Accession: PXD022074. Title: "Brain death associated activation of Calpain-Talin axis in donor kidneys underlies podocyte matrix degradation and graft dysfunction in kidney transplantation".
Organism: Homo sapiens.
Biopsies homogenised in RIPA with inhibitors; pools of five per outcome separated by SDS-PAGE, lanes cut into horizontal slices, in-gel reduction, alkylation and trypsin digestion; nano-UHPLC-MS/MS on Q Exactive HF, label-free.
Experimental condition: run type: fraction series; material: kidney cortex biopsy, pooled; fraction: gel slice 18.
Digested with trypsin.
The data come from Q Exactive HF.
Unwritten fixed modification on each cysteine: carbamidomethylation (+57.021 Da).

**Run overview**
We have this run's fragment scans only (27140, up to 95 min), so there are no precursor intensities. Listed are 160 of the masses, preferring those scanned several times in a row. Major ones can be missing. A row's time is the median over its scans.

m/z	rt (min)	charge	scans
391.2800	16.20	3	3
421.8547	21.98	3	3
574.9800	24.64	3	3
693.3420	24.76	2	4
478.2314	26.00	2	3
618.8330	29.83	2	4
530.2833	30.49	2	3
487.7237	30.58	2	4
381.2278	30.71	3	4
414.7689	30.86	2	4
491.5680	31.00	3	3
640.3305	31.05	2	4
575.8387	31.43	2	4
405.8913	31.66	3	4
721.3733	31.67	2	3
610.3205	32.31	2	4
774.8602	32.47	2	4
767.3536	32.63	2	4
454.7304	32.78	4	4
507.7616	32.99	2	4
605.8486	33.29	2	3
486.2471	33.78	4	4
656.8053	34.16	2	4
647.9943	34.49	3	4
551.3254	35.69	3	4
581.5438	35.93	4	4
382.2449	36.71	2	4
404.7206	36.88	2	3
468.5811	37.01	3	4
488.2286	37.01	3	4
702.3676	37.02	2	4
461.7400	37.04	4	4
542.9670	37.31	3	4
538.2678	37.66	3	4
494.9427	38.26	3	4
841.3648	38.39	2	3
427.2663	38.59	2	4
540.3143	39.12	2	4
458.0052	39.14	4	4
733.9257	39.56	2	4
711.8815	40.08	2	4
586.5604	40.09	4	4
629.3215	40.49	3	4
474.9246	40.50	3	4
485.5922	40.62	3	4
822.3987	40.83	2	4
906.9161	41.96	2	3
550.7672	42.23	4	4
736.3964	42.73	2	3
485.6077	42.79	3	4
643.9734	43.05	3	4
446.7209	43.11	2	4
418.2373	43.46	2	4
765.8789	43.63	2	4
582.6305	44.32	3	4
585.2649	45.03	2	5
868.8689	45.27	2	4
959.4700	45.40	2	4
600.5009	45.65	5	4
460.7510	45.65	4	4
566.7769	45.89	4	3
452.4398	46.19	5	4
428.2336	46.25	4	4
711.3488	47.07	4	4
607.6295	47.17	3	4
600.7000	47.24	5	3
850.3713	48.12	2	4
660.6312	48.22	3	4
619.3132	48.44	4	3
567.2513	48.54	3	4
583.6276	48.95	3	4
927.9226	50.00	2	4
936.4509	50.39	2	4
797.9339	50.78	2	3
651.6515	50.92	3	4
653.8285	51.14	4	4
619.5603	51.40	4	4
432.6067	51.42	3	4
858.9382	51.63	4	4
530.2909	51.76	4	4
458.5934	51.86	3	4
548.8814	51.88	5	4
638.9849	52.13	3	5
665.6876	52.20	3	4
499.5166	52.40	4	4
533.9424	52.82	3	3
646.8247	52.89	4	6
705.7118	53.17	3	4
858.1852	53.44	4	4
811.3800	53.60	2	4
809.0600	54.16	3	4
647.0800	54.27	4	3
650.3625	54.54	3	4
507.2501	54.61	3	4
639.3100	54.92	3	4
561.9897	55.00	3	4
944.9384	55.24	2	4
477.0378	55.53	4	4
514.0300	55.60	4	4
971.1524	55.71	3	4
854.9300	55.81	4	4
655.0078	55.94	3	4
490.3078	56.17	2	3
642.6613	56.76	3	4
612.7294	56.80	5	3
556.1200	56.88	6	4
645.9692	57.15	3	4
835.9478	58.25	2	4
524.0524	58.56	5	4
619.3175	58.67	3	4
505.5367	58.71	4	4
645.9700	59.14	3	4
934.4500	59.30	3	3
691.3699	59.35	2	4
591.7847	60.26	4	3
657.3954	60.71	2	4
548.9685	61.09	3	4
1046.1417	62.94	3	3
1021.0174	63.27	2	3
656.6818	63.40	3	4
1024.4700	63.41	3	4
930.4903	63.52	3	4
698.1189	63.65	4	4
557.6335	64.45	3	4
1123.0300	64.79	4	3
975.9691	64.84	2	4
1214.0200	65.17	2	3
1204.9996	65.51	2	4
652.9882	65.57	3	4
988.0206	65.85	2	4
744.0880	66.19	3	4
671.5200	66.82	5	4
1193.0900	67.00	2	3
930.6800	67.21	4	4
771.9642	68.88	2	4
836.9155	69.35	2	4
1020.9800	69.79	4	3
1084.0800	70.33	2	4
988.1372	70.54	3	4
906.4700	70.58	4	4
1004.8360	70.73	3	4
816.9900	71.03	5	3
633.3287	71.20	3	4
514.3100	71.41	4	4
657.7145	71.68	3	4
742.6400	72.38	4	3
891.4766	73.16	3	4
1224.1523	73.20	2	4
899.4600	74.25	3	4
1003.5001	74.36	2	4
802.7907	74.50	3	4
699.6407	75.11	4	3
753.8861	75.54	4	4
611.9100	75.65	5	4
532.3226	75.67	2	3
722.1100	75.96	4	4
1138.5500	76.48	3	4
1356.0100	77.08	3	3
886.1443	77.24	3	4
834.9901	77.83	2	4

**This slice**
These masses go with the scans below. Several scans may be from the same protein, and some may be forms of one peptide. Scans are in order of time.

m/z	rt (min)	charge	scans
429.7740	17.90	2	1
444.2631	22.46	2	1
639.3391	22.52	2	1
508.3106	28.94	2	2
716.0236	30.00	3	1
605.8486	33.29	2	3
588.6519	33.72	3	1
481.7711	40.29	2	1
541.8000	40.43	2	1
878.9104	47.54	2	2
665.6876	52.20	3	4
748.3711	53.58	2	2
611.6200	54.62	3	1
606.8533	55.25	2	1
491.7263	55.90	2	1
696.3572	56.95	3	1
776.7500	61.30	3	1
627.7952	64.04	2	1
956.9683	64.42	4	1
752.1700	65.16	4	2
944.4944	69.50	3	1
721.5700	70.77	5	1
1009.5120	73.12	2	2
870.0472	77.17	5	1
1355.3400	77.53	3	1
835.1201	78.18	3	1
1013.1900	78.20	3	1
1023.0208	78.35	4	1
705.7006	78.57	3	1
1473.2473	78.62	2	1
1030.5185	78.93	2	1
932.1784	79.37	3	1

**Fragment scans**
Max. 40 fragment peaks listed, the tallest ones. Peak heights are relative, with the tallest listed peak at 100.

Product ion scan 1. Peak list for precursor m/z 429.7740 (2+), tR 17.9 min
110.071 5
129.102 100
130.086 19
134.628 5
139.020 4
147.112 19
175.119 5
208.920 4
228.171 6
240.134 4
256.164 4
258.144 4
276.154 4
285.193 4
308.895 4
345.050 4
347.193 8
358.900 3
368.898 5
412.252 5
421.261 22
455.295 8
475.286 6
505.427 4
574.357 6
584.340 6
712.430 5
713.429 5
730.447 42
Interpreted peaks:
y1+	147.112
y2+	276.154
y3+	347.193
y4+	475.286
y5+	574.357
y7+	730.447
b3+	285.193
b7+	712.430
y1-H2O+	129.102
y1-NH3+	130.086
y2-H2O+	258.144
y7-NH3+	713.429
p-NH3++	421.261
int VK	228.171
int GVV	256.164
Call: KGVVKAEK
Chance of being right: 99%
Source protein: High mobility group protein B1 (HMGB1, P09429) (or a close relative)

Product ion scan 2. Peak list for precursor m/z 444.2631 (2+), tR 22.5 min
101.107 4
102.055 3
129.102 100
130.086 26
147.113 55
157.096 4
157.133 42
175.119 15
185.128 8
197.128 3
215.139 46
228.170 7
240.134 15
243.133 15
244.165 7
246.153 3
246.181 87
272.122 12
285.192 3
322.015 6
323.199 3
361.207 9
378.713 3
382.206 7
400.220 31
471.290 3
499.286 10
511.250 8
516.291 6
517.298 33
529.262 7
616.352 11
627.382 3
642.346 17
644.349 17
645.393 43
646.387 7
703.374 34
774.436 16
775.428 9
Interpreted peaks:
y1+	147.113
y2+	246.181
y3+	361.207
y5+	517.298
y6+	645.393
y6++	323.199
y7+	774.436
b2+	243.133
b6+	642.346
y1-H2O+	129.102
y1-NH3+	130.086
y2-H2O+	228.170
y5-H2O+	499.286
y6-H2O+	627.382
y7-H2O++	378.713
a2+	215.139
int GV	157.096
int GVD	272.122
int KGV	285.192
int KGVD	400.220
imm. K	101.107
imm. E	102.055
Call: LEKGVDVK
Chance of being right: 99%
Source protein: Thymocyte nuclear protein 1 (THYN1, Q9P016)

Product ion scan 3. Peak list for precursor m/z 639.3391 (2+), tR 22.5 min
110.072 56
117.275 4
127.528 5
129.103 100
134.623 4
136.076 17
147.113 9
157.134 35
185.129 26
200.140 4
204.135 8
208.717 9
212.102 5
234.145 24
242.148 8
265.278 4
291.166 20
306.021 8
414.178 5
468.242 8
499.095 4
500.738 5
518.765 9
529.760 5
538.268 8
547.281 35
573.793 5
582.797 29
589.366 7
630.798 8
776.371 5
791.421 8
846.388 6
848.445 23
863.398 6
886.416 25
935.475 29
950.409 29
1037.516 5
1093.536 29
Interpreted peaks:
y1+	147.113
y2+	204.135
y3+	291.166
y6+	589.366
y8+	791.421
y9+	848.445
y10+	935.475
y10++	468.242
y11++	518.765
y12+	1093.536
y12++	547.281
y13++	582.797
b2+	185.129
b3+	242.148
y1-H2O+	129.103
y12-H2O++	538.268
y13-H2O++	573.793
a2+	157.134
Call: LAGTSGSDKGLSGK
Chance of being right: 99%
Source protein: Thymocyte nuclear protein 1 (THYN1, Q9P016)

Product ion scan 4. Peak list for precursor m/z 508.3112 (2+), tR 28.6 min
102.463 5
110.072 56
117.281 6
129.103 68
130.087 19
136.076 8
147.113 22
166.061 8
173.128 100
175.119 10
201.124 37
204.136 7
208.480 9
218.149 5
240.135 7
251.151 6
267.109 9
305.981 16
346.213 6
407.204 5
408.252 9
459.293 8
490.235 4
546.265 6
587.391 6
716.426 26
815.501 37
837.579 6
Interpreted peaks:
y1+	147.113
y2+	218.149
y3+	346.213
y4+	459.293
y5+	587.391
y6+	716.426
y7+	815.501
y7++	408.252
b2+	201.124
y1-H2O+	129.103
y1-NH3+	130.087
a2+	173.128
Call: SIVEKIQAK
Chance of being right: 99%
Source protein: Reticulon-3 (RTN3, O95197)

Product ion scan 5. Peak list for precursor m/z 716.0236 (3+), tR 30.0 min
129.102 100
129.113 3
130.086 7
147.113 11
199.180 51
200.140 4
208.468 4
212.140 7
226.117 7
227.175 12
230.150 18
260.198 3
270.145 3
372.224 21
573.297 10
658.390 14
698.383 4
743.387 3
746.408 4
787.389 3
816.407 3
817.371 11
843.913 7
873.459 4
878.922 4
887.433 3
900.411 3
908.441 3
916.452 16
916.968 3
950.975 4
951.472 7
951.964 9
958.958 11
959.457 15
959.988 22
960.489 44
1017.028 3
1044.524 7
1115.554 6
Interpreted peaks:
y1+	147.113
y3+	372.224
y5+	573.297
y7+	817.371
y8+	916.452
y9+	1044.524
y10+	1115.554
y14++	743.387
y16++	843.913
y17++	908.441
y18++	958.958
b2+	230.150
b15++	787.389
y1-H2O+	129.102
y1-NH3+	130.086
b2-H2O+	212.140
b9-H2O+	900.411
b17-H2O++	878.922
y18++ iso1	959.457
Call: TKTENSGEALAKVEDSNPQK
Chance of being right: 99%
Source protein: Thymocyte nuclear protein 1 (THYN1, Q9P016)

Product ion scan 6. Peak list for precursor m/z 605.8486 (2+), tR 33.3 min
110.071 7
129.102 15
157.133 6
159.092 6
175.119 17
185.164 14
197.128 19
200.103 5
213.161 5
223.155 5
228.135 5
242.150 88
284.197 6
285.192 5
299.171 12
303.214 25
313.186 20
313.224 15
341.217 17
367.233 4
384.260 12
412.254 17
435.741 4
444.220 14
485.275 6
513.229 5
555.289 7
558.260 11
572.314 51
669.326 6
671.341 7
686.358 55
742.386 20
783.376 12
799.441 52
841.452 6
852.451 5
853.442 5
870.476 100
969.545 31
Interpreted peaks:
y2+	303.214
y5+	572.314
y6+	686.358
y7+	799.441
y8+	870.476
y8++	435.741
y9+	969.545
y9++	485.275
b3+	242.150
b4+	341.217
b5+	412.254
y1-H2O+	129.102
y5-NH3+	555.289
y6-NH3+	669.326
y8-NH3+	853.442
a4+	313.224
a5+	384.260
int LV-CO	185.164
int LV	213.161
int IN	228.135
int ALV	284.197
int AIN	299.171
Call: GALVAINPGDRK
Chance of being right: 99%
Source protein: Thiopurine S-methyltransferase (TPMT, P51580)

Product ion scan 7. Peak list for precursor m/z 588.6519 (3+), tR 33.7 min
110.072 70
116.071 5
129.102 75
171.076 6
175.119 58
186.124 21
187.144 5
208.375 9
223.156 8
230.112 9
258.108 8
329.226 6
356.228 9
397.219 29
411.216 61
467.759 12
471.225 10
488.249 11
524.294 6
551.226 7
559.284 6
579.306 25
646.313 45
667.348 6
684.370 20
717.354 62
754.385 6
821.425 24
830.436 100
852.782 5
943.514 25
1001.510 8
Interpreted peaks:
y1+	175.119
y4+	488.249
y5+	559.284
y6+	646.313
y7+	717.354
y8+	830.436
y9+	943.514
y14++	754.385
b4+	356.228
b7+	684.370
b8+	821.425
b8++	411.216
b9++	467.759
b10++	524.294
y4-NH3+	471.225
b7-NH3+	667.348
int GK	186.124
int ASA	230.112
imm. H	110.072
Call: AGKVEAQHILASAPTDR
Chance of being right: 99%
Source protein: Pyrroline-5-carboxylate reductase 3 (PYCR3, Q53H96)

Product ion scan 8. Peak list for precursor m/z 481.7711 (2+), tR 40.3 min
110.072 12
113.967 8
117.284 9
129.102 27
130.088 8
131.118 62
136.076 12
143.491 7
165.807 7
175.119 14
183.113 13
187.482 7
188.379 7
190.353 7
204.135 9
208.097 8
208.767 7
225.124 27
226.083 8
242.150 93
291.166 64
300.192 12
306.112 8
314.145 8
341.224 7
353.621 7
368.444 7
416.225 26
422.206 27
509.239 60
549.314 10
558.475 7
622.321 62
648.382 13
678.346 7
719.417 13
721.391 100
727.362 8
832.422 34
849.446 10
Interpreted peaks:
y2+	204.135
y3+	291.166
y4+	422.206
y5+	509.239
y6+	622.321
y7+	721.391
y8+	849.446
b2+	242.150
b3+	341.224
y1-H2O+	129.102
y1-NH3+	130.088
y8-NH3+	832.422
y8-H2O++	416.225
b2-NH3+	225.124
int VLS	300.192
int SMS	306.112
Call: IQVLSMSGK
Chance of being right: 99%
Source protein: Mitochondrial ornithine transporter 1 (SLC25A15, Q9Y619)
Likely also present: NQAVNFLR, charge 2, m/z 481.27; its peaks: y1+ 175.119, b3+ 314.145, y4+ 549.314, y5+ 648.382, y6+ 719.417

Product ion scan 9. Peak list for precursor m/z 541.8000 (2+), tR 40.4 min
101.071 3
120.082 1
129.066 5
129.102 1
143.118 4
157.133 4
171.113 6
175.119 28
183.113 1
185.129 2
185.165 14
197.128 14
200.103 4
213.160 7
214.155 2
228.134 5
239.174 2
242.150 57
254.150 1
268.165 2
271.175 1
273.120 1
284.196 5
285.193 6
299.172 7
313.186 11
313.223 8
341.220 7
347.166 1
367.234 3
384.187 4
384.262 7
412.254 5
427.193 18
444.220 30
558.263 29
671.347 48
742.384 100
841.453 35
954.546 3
Compared with scan 6, this peptide measures about 128.10 Da lighter. Recurring here: scan 6's b3+, b4+ and b5+. Shifted by that mass: that scan's y2+ to 175.119 (y1+ here), y5+ to 444.220 (y4+ here), y6+ to 558.263 (y5+ here), y7+ to 671.347 (y6+ here), y8+ to 742.384 (y7+ here).
Interpreted peaks:
y1+	175.119
y3+	347.166
y4+	444.220
y5+	558.263
y6+	671.347
y7+	742.384
y8+	841.453
y9+	954.546
b2+	129.066
b3+	242.150
b4+	341.220
b5+	412.254
y2-NH3+	273.120
y4-NH3+	427.193
a2+	101.071
a3+	214.155
a4+	313.223
a5+	384.262
int VA-CO	143.118
int AL-CO	157.133
int VA	171.113
int AL	185.129
int LV-CO	185.165
int LV	213.160
int IN	228.134
int ALV	284.196
int AIN	299.172
Call: GALVAINPGDR
Chance of being right: 99%
Source protein: Thiopurine S-methyltransferase (TPMT, P51580)

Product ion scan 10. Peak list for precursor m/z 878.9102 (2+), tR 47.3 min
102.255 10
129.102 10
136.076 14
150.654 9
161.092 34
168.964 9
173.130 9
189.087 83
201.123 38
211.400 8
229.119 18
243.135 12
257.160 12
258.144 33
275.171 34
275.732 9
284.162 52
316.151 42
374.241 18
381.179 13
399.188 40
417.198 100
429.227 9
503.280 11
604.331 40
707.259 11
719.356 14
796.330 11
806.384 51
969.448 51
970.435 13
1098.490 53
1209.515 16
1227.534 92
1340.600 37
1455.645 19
Interpreted peaks:
y2+	275.171
y3+	374.241
y4+	503.280
y5+	604.331
y6+	719.356
y7+	806.384
y8+	969.448
y9+	1098.490
y10+	1227.534
y11+	1340.600
y12+	1455.645
b2+	189.087
b4+	417.198
y1-H2O+	129.102
y2-H2O+	257.160
y2-NH3+	258.144
y10-H2O+	1209.515
b3-H2O+	284.162
b4-H2O+	399.188
a2+	161.092
int SL-CO	173.130
int SL	201.123
int LD	229.119
int IE	243.135
int SLD	316.151
imm. Y	136.076
Call: TSLDIEEYSDTEVQK
Chance of being right: 99%
Source protein: Thiopurine S-methyltransferase (TPMT, P51580)

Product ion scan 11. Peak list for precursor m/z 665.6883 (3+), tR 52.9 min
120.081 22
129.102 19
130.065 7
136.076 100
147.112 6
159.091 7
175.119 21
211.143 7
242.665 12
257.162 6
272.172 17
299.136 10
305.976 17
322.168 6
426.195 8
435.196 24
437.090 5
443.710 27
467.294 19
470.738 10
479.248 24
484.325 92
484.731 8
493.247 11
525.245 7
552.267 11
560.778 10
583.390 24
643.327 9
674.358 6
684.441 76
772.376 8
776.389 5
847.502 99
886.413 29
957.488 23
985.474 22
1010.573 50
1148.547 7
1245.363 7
Interpreted peaks:
y1+	175.119
y4+	484.325
y4++	242.665
y5+	583.390
y6+	684.441
y7+	847.502
y8+	1010.573
b5+	643.327
b5++	322.168
b6+	772.376
b7+	886.413
b7++	443.710
b8+	985.474
b8++	493.247
b9+	1148.547
y2-NH3+	257.162
y4-NH3+	467.294
b7-NH3++	435.196
b8-NH3++	484.731
a8+	957.488
int PL	211.143
imm. Y	136.076
imm. W	159.091
Call: KRGWDENVYYTVPLVR
Chance of being right: 99%
Source protein: Protein NipSnap homolog 1 (NIPSNAP1, Q9BPW8)

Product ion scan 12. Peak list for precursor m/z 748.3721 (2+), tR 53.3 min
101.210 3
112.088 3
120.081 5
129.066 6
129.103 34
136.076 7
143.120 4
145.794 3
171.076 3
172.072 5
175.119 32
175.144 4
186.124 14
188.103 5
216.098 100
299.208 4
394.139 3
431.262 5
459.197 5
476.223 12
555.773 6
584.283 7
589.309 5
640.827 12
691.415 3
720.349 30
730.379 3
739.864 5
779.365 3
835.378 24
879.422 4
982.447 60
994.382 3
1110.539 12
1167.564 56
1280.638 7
Interpreted peaks:
y1+	175.119
y3+	476.223
y4+	589.309
y5+	720.349
y6+	835.378
y7+	982.447
y8+	1110.539
y8++	555.773
y9+	1167.564
y9++	584.283
y10+	1280.638
y10++	640.827
b2+	216.098
y3-NH3+	459.197
a2+	188.103
p-NH3++	739.864
int GK	186.124
int IGK	299.208
imm. R-NH3	112.088
imm. F	120.081
Call: TNIGKFDMIWDR
Chance of being right: 99%
Source protein: Thiopurine S-methyltransferase (TPMT, P51580)

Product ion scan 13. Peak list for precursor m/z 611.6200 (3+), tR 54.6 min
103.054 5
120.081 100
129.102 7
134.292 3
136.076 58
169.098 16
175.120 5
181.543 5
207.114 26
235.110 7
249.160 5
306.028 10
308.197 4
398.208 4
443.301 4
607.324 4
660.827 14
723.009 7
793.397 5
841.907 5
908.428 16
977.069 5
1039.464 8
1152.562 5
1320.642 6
Interpreted peaks:
y7+	908.428
y9+	1152.562
y11+	1320.642
y11++	660.827
b2+	235.110
b8+	793.397
b10+	1039.464
y1-H2O+	129.102
a2+	207.114
int PA	169.098
imm. F	120.081
imm. Y	136.076
Call: FSGGYPALMDCMNKLK via the M+1 peak
Chance of being right: 85%
Source protein: Protein NipSnap homolog 1 (NIPSNAP1, Q9BPW8)

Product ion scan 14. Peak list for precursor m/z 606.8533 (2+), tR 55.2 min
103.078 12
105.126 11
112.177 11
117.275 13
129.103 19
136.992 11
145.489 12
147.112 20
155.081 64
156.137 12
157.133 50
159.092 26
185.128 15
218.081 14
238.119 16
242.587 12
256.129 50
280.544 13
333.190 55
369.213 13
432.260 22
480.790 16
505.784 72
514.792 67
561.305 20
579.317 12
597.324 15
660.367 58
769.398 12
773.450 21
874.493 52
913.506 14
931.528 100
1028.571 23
Interpreted peaks:
y1+	147.112
y2+	333.190
y3+	432.260
y4+	561.305
y5+	660.367
y6+	773.450
y7+	874.493
y8+	931.528
y9+	1028.571
y9++	514.792
b2+	185.128
y1-H2O+	129.103
y8-H2O+	913.506
y9-H2O++	505.784
a2+	157.133
int PG	155.081
int PGT-H2O	238.119
int PGT	256.129
int PGTI	369.213
int PGTIVE	597.324
imm. W	159.092
Call: LAPGTIVEVWK
Chance of being right: 99%
Source protein: Beta-hexosaminidase subunit beta (HEXB, P07686)

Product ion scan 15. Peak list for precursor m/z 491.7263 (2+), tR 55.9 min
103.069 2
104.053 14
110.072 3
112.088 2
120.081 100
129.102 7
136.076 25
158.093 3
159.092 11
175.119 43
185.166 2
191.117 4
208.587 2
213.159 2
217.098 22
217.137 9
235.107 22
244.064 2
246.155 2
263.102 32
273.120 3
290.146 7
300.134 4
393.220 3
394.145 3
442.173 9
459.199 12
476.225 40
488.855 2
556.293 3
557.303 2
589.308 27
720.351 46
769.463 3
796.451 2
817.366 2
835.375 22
Relative to scan 12, the neutral mass is about 513.29 Da lighter. Recurring here: scan 12's y1+, y3+, y4+, y5+ and y6+.
Interpreted peaks:
y1+	175.119
y2+	290.146
y3+	476.225
y4+	589.308
y5+	720.351
y6+	835.375
b2+	263.102
b3+	394.145
y1-NH3+	158.093
y2-NH3+	273.120
y3-NH3+	459.199
y6-H2O+	817.366
a2+	235.107
imm. M	104.053
imm. R-NH3	112.088
imm. F	120.081
imm. W	159.092
Call: FDMIWDR
Chance of being right: 99%
Source protein: Thiopurine S-methyltransferase (TPMT, P51580)

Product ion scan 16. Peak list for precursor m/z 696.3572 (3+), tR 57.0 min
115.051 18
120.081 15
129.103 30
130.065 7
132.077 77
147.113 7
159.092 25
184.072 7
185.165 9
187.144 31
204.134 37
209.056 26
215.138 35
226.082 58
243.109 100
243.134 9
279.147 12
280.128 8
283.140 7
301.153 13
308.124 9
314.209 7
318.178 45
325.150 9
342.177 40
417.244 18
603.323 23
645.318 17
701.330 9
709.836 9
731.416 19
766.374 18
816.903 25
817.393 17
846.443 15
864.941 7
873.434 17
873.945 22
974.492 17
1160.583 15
Interpreted peaks:
y1+	147.113
y2+	204.134
y3+	318.178
y4+	417.244
y5+	603.323
y6+	731.416
y7+	846.443
y8+	974.492
y9+	1160.583
y10++	645.318
y11++	709.836
y12++	766.374
y13++	816.903
y14++	873.434
b2+	243.109
b3+	342.177
y1-H2O+	129.103
y3-NH3+	301.153
y11-NH3++	701.330
y14-NH3++	864.941
b2-NH3+	226.082
b3-NH3+	325.150
int LT-CO	187.144
int LT	215.138
int LE	243.134
int VLT	314.209
imm. W	159.092
Call: NQVLTLEEWQDKWVNGK
Chance of being right: 99%
Source protein: Thiopurine S-methyltransferase (TPMT, P51580)

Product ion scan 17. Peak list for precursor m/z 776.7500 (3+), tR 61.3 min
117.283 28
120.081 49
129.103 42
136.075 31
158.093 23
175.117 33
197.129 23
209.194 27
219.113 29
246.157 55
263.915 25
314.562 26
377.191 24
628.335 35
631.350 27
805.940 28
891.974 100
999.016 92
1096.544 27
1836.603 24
Interpreted peaks:
y1+	175.117
y6+	631.350
y15++	805.940
y17++	891.974
y19++	999.016
b2+	219.113
y1-NH3+	158.093
imm. F	120.081
Call: AFIDVTAAAENIRLPN[Deamidated]AGTQVR
Chance of being right: 65%
Competing matches: AFIDVTAAAEN[Deamidated]IRLPNAGTQVR - 20%
Source protein: Integrin alpha-6 (ITGA6, P23229)

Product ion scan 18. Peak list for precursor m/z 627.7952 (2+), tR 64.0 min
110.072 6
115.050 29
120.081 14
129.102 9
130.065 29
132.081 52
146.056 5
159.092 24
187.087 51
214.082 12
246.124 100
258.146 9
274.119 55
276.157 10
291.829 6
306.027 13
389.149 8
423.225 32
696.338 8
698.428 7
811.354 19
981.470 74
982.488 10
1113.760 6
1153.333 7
Interpreted peaks:
y2+	276.157
y3+	423.225
y5+	696.338
y6+	811.354
y8+	981.470
b2+	274.119
y1-H2O+	129.102
y2-H2O+	258.146
a2+	246.124
int IDC	389.149
imm. F	120.081
imm. W	159.092
Call: SWGIDCLFEK
Chance of being right: 99%
Source protein: Thiopurine S-methyltransferase (TPMT, P51580)

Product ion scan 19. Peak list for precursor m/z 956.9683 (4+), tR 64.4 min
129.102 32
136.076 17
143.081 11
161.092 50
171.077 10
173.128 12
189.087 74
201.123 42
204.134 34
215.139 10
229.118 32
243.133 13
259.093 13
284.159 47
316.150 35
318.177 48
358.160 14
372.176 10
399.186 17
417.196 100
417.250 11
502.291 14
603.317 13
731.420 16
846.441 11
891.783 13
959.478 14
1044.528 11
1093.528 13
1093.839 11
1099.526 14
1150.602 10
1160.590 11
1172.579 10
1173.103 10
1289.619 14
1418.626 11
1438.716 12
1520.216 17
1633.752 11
Against scan 16, the neutral mass is about 1737.79 Da heavier. Recurring here: that scan's y2+, y3+, y4+, y5+, y6+, y7+ and y9+.
Interpreted peaks:
y2+	204.134
y3+	318.177
y4+	417.250
y5+	603.317
y6+	731.420
y7+	846.441
y9+	1160.590
y10+	1289.619
b2+	189.087
b4+	417.196
y1-H2O+	129.102
b2-H2O+	171.077
b3-H2O+	284.159
b4-H2O+	399.186
a2+	161.092
int SL-CO	173.128
int SL	201.123
int LT	215.139
int LD	229.118
int IE	243.133
int EE	259.093
int SLD	316.150
int DIE	358.160
int IEE	372.176
imm. Y	136.076
Call: TSLDIEEYSDTEVQKNQVLTLEEWQDKWVNGK
Chance of being right: 90%
Source protein: Thiopurine S-methyltransferase (TPMT, P51580)

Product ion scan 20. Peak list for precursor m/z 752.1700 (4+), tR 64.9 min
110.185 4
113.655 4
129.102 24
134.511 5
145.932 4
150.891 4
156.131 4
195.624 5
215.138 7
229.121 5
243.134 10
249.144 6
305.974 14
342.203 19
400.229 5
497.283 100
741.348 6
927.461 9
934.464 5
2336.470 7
Interpreted peaks:
y4+	400.229
y5+	497.283
y5++	249.144
b2+	229.121
int LE-CO	215.138
int LE	243.134
Call: DLQLLEAHALLPAGATVLADHVLFPGAPR
Chance of being right: 60%
Competing matches: IEVIKPGDLGVDLTSKLSVISVEDPPQR via the M+1 peak - 15%
Source protein: Transmembrane O-methyltransferase (TOMT, Q8WZ04), if the peptide is right

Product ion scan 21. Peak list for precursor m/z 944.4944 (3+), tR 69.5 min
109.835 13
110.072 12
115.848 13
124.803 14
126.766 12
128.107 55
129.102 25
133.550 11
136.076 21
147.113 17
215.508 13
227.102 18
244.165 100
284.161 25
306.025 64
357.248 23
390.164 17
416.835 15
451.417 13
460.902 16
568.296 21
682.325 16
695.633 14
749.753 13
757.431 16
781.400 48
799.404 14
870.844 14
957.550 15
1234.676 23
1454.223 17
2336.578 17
Interpreted peaks:
y1+	147.113
y2+	244.165
y3+	357.248
y7+	757.431
y9+	957.550
y11+	1234.676
b2+	284.161
b4+	568.296
b5+	682.325
b6+	781.400
b13++	799.404
y1-H2O+	129.102
a1+	128.107
int PE	227.102
int PEY	390.164
imm. H	110.072
imm. Y	136.076
Call: [Acetyl]-IQFHNVKPEYLDAYNSLTEAVLPK
Chance of being right: 40%
Source protein: Protein NipSnap homolog 1 (NIPSNAP1, Q9BPW8), if the peptide is right

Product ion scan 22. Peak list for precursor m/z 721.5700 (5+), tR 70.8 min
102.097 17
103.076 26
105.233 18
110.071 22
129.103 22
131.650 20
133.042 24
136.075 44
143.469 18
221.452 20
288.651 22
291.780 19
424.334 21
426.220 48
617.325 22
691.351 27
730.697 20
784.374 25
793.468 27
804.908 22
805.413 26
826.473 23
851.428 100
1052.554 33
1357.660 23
Interpreted peaks:
y5+	617.325
y7+	851.428
y7++	426.220
y11+	1357.660
y14++	804.908
y18+++	691.351
b6+	793.468
b8+	1052.554
b13-H2O++	805.413
imm. H	110.071
imm. C(cam)	133.042
imm. Y	136.075
Call: KFQYLLCVLSYDPTKHPGPPFYVPHAEIER via the M+2 peak
Chance of being right: 60%
Source protein: Thiopurine S-methyltransferase (TPMT, P51580), if the peptide is right

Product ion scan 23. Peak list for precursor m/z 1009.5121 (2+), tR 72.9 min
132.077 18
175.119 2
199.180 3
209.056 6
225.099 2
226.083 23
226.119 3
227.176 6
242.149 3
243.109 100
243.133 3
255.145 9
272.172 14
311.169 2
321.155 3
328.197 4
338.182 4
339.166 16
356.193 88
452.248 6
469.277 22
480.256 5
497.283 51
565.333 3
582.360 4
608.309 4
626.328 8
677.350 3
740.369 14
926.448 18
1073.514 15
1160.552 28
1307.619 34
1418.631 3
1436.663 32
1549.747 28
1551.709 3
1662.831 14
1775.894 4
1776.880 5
Interpreted peaks:
y1+	175.119
y2+	272.172
y4+	497.283
y5+	626.328
y6+	740.369
y7+	926.448
y8+	1073.514
y9+	1160.552
y10+	1307.619
y11+	1436.663
y12+	1549.747
y13+	1662.831
b2+	243.109
b3+	356.193
b4+	469.277
b5+	582.360
y2-NH3+	255.145
y4-NH3+	480.256
y5-H2O+	608.309
b2-H2O+	225.099
b2-NH3+	226.083
b3-H2O+	338.182
b3-NH3+	339.166
b4-NH3+	452.248
b5-NH3+	565.333
a3+	328.197
int LL-CO	199.180
int PQ	226.119
int LL	227.176
int QL	242.149
int LE	243.133
Call: NQLLLEFSFWNEPQPR
Chance of being right: 99%
Source protein: Protein NipSnap homolog 1 (NIPSNAP1, Q9BPW8)

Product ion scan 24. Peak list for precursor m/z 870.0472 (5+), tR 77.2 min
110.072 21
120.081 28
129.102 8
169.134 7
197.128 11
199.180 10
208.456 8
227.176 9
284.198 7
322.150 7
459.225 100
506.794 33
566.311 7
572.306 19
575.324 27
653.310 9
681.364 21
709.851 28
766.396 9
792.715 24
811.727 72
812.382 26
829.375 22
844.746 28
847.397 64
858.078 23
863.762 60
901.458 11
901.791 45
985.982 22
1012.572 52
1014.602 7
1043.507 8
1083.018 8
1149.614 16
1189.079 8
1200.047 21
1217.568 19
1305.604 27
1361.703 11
Interpreted peaks:
y8+	1012.572
y8++	506.794
y9++	575.324
y11+	1361.703
y11++	681.364
y20+++	792.715
y21+++	811.727
y22+++	844.746
y23+++	863.762
y24+++	901.458
b8+	847.397
b10+	1043.507
b12+	1305.604
y1-H2O+	129.102
y9-H2O++	566.311
b8-H2O+	829.375
int PV-CO	169.134
int PV	197.128
int LL-CO	199.180
int LL	227.176
int ILG	284.198
int PVFD	459.225
int PVFDL	572.306
imm. H	110.072
imm. F	120.081
Call: QAFQGDSIPVFDLLILGVGPDGHTCSLFPDHPLLQEREK
Chance of being right: 90%
Source protein: 6-phosphogluconolactonase (PGLS, O95336)

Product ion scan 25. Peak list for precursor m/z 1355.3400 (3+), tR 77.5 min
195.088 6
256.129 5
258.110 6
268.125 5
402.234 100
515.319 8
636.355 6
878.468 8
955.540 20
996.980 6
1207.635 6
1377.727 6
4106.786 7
Interpreted peaks:
y4+	402.234
y5+	515.319
y9+	955.540
b2+	195.088
b7+	636.355
b9+	878.468
b12+	1207.635
b14+	1377.727
int PGT	256.129
int QE	258.110
Call: GHSVVGVEISELGIQEFFTEQNLSYSEEPITEIPGTK
Chance of being right: 60%
Source protein: Thiopurine S-methyltransferase (TPMT, P51580), if the peptide is right

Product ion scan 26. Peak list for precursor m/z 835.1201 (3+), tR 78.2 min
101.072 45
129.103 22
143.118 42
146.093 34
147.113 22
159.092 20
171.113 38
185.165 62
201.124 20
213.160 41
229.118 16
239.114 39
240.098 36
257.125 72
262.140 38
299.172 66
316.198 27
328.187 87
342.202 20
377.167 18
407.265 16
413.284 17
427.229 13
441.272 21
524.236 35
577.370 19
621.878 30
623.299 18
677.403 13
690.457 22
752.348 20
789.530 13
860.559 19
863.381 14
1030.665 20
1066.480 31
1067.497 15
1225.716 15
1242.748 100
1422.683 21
Interpreted peaks:
y1+	147.113
y2+	262.140
y3+	377.167
y4+	524.236
y5+	623.299
y6+	752.348
y8+	1066.480
y12+	1422.683
b2+	213.160
b3+	328.187
b4+	441.272
b12+	1225.716
y1-H2O+	129.103
y7-NH3+	863.381
a2+	185.165
int LDI	342.202
imm. Q	101.072
imm. W	159.092
Call: VLDIIATINKGSIVWQEVFDDK
Chance of being right: 99%
Source protein: Beta-hexosaminidase subunit beta (HEXB, P07686)
Likely also present: AVQQPDGLAVLGIFLK, charge 2, m/z 834.99; its peaks: b2+ 171.113, b3+ 299.172, y3+ 407.265, b4+ 427.229, y5+ 577.370, y6+ 690.457, y7+ 789.530, y8+ 860.559, y10+ 1030.665, y12+ 1242.748

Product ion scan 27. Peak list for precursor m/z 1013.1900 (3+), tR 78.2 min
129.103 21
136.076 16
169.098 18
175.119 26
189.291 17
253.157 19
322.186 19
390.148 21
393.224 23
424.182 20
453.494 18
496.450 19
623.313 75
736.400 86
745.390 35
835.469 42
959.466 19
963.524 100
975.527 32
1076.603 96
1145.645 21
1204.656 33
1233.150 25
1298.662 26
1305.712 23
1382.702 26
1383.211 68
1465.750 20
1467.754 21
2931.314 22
Interpreted peaks:
y1+	175.119
y2+	322.186
y3+	393.224
y5+	623.313
y6+	736.400
y7+	835.469
y8+	963.524
y9+	1076.603
y10+	1204.656
y11+	1305.712
y12+	1465.750
y20++	1233.150
y21++	1298.662
y23++	1382.702
b5-NH3+	424.182
int PA	169.098
y23++ iso1	1383.211
Call: SANPAMQLDRFIQVCTQLQVLTEAFR via the M+1 peak
Chance of being right: 80%
Competing matches: SAN[Deamidated]PAMQLDRFIQVCTQLQVLTEAFR - 20%
Source protein: Peflin (PEF1, Q9UBV8)

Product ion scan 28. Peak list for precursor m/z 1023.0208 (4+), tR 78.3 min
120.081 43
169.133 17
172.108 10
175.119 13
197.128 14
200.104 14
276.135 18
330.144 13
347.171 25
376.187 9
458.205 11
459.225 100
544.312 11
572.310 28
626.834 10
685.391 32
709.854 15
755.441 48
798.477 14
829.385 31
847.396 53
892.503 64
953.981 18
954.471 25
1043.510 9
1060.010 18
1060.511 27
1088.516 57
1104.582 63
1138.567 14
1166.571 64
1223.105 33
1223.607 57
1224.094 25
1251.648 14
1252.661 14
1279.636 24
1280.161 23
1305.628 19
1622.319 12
Relative to scan 24, this peptide measures about 257.15 Da lighter. Shared peaks include scan 24's b8+, b10+ and b12+. Shifted by that mass: scan 24's y8+ to 755.441 (y6+ here), y11+ to 1104.582 (y9+ here).
Interpreted peaks:
y1+	175.119
y6+	755.441
y7+	892.503
y9+	1104.582
y10+	1251.648
y16++	953.981
y18++	1060.010
y19++	1088.516
y21++	1166.571
y22++	1223.105
y23++	1279.636
b2+	200.104
b3+	347.171
b8+	847.396
b10+	1043.510
b12+	1305.628
b3-NH3+	330.144
b4-NH3+	458.205
b8-H2O+	829.385
a2+	172.108
int PV-CO	169.133
int PV	197.128
int FQ	276.135
int FDL	376.187
int PVFD	459.225
int PVFDL	572.310
int PVFDLL	685.391
imm. F	120.081
y18++ iso1	1060.511
y22++ iso1	1223.607
y10+ iso1	1252.661
Call: QAFQGDSIPVFDLLILGVGPDGHTCSLFPDHPLLQER
Chance of being right: 90%
Source protein: 6-phosphogluconolactonase (PGLS, O95336)

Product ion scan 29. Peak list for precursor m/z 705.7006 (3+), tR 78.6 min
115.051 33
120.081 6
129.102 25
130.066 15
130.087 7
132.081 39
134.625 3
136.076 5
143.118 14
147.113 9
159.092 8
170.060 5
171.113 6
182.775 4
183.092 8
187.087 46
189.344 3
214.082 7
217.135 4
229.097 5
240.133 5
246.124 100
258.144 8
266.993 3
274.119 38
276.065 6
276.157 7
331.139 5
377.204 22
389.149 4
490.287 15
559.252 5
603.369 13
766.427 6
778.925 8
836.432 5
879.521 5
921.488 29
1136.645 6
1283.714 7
Compared with scan 18, this peptide measures about 860.50 Da heavier. The peaks in common include scan 18's b2+ and y2+. Shifted by that mass: scan 18's y3+ to 1283.714 (y10+ here).
Interpreted peaks:
y1+	147.113
y2+	276.157
y3+	377.204
y4+	490.287
y5+	603.369
y6+	766.427
y7+	879.521
y9+	1136.645
y10+	1283.714
y12++	778.925
y13++	836.432
y15++	921.488
b2+	274.119
b3+	331.139
b5+	559.252
y1-H2O+	129.102
y1-NH3+	130.087
y2-H2O+	258.144
y2-NH3++	130.066
a2+	246.124
int GI-CO	143.118
int GI	171.113
int DC	276.065
int IDC	389.149
imm. F	120.081
imm. Y	136.076
imm. W	159.092
Call: SWGIDCLFEKLYLLTEK
Chance of being right: 99%
Source protein: Thiopurine S-methyltransferase (TPMT, P51580)

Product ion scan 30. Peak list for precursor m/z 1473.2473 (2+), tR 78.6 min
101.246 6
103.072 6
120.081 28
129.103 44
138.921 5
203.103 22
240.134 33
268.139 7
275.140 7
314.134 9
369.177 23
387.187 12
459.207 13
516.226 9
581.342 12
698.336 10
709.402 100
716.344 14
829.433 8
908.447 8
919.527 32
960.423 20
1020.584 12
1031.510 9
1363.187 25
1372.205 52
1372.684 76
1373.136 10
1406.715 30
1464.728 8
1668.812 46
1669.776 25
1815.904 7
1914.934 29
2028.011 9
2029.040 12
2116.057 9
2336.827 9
Interpreted peaks:
y2+	203.103
y9+	1031.510
b2+	268.139
b5+	581.342
b6+	709.402
b8+	919.527
b9+	1020.584
b12+	1406.715
b14+	1668.812
b15+	1815.904
b15++	908.447
b16+	1914.934
b17+	2028.011
b23++	1372.205
y3-H2O+	314.134
b23-H2O++	1363.187
p-NH3++	1464.728
int EEK-H2O	369.177
int EEK	387.187
int SLEE	459.207
int EEKE	516.226
int PLTQEE	698.336
imm. F	120.081
Call: [Gln->pyro-Glu]-QRLSIQPLTQEEFDFVLSLEEKEPS
Chance of being right: 90%
Source protein: Thymocyte nuclear protein 1 (THYN1, Q9P016)

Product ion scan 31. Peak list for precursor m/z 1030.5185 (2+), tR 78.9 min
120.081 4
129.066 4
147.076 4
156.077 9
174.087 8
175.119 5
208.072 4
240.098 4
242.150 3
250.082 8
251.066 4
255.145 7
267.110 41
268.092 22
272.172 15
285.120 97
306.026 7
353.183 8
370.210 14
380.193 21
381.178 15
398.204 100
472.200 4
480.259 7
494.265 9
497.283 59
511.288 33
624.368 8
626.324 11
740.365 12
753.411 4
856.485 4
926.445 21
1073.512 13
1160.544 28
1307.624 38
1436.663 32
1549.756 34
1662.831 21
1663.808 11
Relative to scan 23, the neutral mass is about 42.01 Da heavier. Shared peaks include scan 23's y6+, y7+, y8+, y9+, y10+, y11+, y12+ and y13+. Shifted by that mass: that scan's b2+ to 285.120, b3+ to 398.204, b4+ to 511.288, b5+ to 624.368.
Interpreted peaks:
y1+	175.119
y2+	272.172
y4+	497.283
y5+	626.324
y6+	740.365
y7+	926.445
y8+	1073.512
y9+	1160.544
y10+	1307.624
y11+	1436.663
y12+	1549.756
y13+	1662.831
b2+	285.120
b3+	398.204
b4+	511.288
b5+	624.368
b6+	753.411
y2-NH3+	255.145
y4-NH3+	480.259
b2-H2O+	267.110
b2-NH3+	268.092
b3-H2O+	380.193
b3-NH3+	381.178
b4-NH3+	494.265
a1+	129.066
a3+	370.210
int QL	242.150
imm. F	120.081
Call: [Acetyl]-NQLLLEFSFWNEPQPR
Chance of being right: 75%
Source protein: Protein NipSnap homolog 1 (NIPSNAP1, Q9BPW8), if the peptide is right

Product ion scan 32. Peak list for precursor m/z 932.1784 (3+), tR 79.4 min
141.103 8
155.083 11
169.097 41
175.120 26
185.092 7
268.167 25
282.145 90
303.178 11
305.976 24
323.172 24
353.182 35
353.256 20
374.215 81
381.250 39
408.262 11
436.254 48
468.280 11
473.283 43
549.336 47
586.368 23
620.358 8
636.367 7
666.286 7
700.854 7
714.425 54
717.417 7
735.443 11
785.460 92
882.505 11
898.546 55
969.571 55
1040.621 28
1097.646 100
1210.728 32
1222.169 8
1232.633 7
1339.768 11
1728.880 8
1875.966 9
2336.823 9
Interpreted peaks:
y1+	175.120
y2+	303.178
y3+	374.215
y4+	473.283
y5+	586.368
y6+	714.425
y7+	785.460
y8+	898.546
y10+	1040.621
y11+	1097.646
y12+	1210.728
y13+	1339.768
b2+	185.092
b3+	282.145
b4+	353.182
int AP-CO	141.103
int PG	155.083
int AP	169.097
int PGL	268.167
int PAPG	323.172
int PGLI	381.250
int PAPGL	436.254
int PGLIS	468.280
int PAPGLI	549.336
Call: [Acetyl]-AAPAPGLISVFSSSQELGAALAQLVAQR
Chance of being right: 99%
Source protein: 6-phosphogluconolactonase (PGLS, O95336)

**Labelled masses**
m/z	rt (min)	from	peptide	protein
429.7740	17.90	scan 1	KGVVKAEK	HMGB1 (or a close relative)
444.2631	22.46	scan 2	LEKGVDVK	THYN1
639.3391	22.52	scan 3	LAGTSGSDKGLSGK	THYN1
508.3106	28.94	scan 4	SIVEKIQAK	RTN3
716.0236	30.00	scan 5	TKTENSGEALAKVEDSNPQK	THYN1
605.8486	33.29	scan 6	GALVAINPGDRK	TPMT
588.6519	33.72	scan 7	AGKVEAQHILASAPTDR	PYCR3
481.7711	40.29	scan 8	IQVLSMSGK	SLC25A15
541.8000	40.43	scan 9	GALVAINPGDR	TPMT
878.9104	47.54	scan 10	TSLDIEEYSDTEVQK	TPMT
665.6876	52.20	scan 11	KRGWDENVYYTVPLVR	NIPSNAP1
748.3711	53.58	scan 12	TNIGKFDMIWDR	TPMT
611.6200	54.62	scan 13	FSGGYPALMDCMNKLK via the M+1 peak	NIPSNAP1
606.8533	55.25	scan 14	LAPGTIVEVWK	HEXB
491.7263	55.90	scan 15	FDMIWDR	TPMT
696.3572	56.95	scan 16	NQVLTLEEWQDKWVNGK	TPMT
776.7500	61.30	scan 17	AFIDVTAAAENIRLPN[Deamidated]AGTQVR (site uncertain)	ITGA6
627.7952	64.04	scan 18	SWGIDCLFEK	TPMT
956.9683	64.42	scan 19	TSLDIEEYSDTEVQKNQVLTLEEWQDKWVNGK	TPMT
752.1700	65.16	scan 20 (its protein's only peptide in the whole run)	DLQLLEAHALLPAGATVLADHVLFPGAPR (uncertain)	TOMT, if the peptide is right (rests on one peptide)
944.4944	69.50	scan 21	[Acetyl]-IQFHNVKPEYLDAYNSLTEAVLPK (only a guess)	NIPSNAP1, if the peptide is right
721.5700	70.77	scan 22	KFQYLLCVLSYDPTKHPGPPFYVPHAEIER via the M+2 peak (uncertain)	TPMT, if the peptide is right
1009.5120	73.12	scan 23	NQLLLEFSFWNEPQPR	NIPSNAP1
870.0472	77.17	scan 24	QAFQGDSIPVFDLLILGVGPDGHTCSLFPDHPLLQEREK	PGLS
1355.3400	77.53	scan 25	GHSVVGVEISELGIQEFFTEQNLSYSEEPITEIPGTK (uncertain)	TPMT, if the peptide is right
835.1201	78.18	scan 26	VLDIIATINKGSIVWQEVFDDK	HEXB
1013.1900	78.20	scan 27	SANPAMQLDRFIQVCTQLQVLTEAFR via the M+1 peak (uncertain)	PEF1
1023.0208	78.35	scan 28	QAFQGDSIPVFDLLILGVGPDGHTCSLFPDHPLLQER	PGLS
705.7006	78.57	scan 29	SWGIDCLFEKLYLLTEK	TPMT
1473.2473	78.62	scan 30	[Gln->pyro-Glu]-QRLSIQPLTQEEFDFVLSLEEKEPS	THYN1
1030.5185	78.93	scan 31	[Acetyl]-NQLLLEFSFWNEPQPR (uncertain)	NIPSNAP1, if the peptide is right
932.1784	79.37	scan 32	[Acetyl]-AAPAPGLISVFSSSQELGAALAQLVAQR	PGLS

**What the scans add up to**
- Scans 2, 3, 5 and 30: 4 peptides of Thymocyte nuclear protein 1 (THYN1, Q9P016). These scans cover residues 8-21, 23-42, 67-74 and 201-225 of its 225 residues.
- Scans 6, 9, 10, 12, 15, 16, 18, 19 and 29: 9 peptides of Thiopurine S-methyltransferase (TPMT, P51580). These scans cover residues 6-37, 141-164 and 229-245 of its 245 residues. Scans 22 and 25 may belong here too.
- Scans 11, 13 and 23: 3 peptides of Protein NipSnap homolog 1 (NIPSNAP1, Q9BPW8). These scans cover residues 128-143, 164-179 and 253-268 of its 284 residues. Scans 21 and 31 may belong here too.
- Scans 14 and 26: 2 peptides of Beta-hexosaminidase subunit beta (HEXB, P07686). These scans cover residues 391-412 and 415-425 of its 556 residues.
- Scans 24, 28 and 32: 3 peptides of 6-phosphogluconolactonase (PGLS, O95336). These scans cover residues 2-29 and 132-170 of its 258 residues.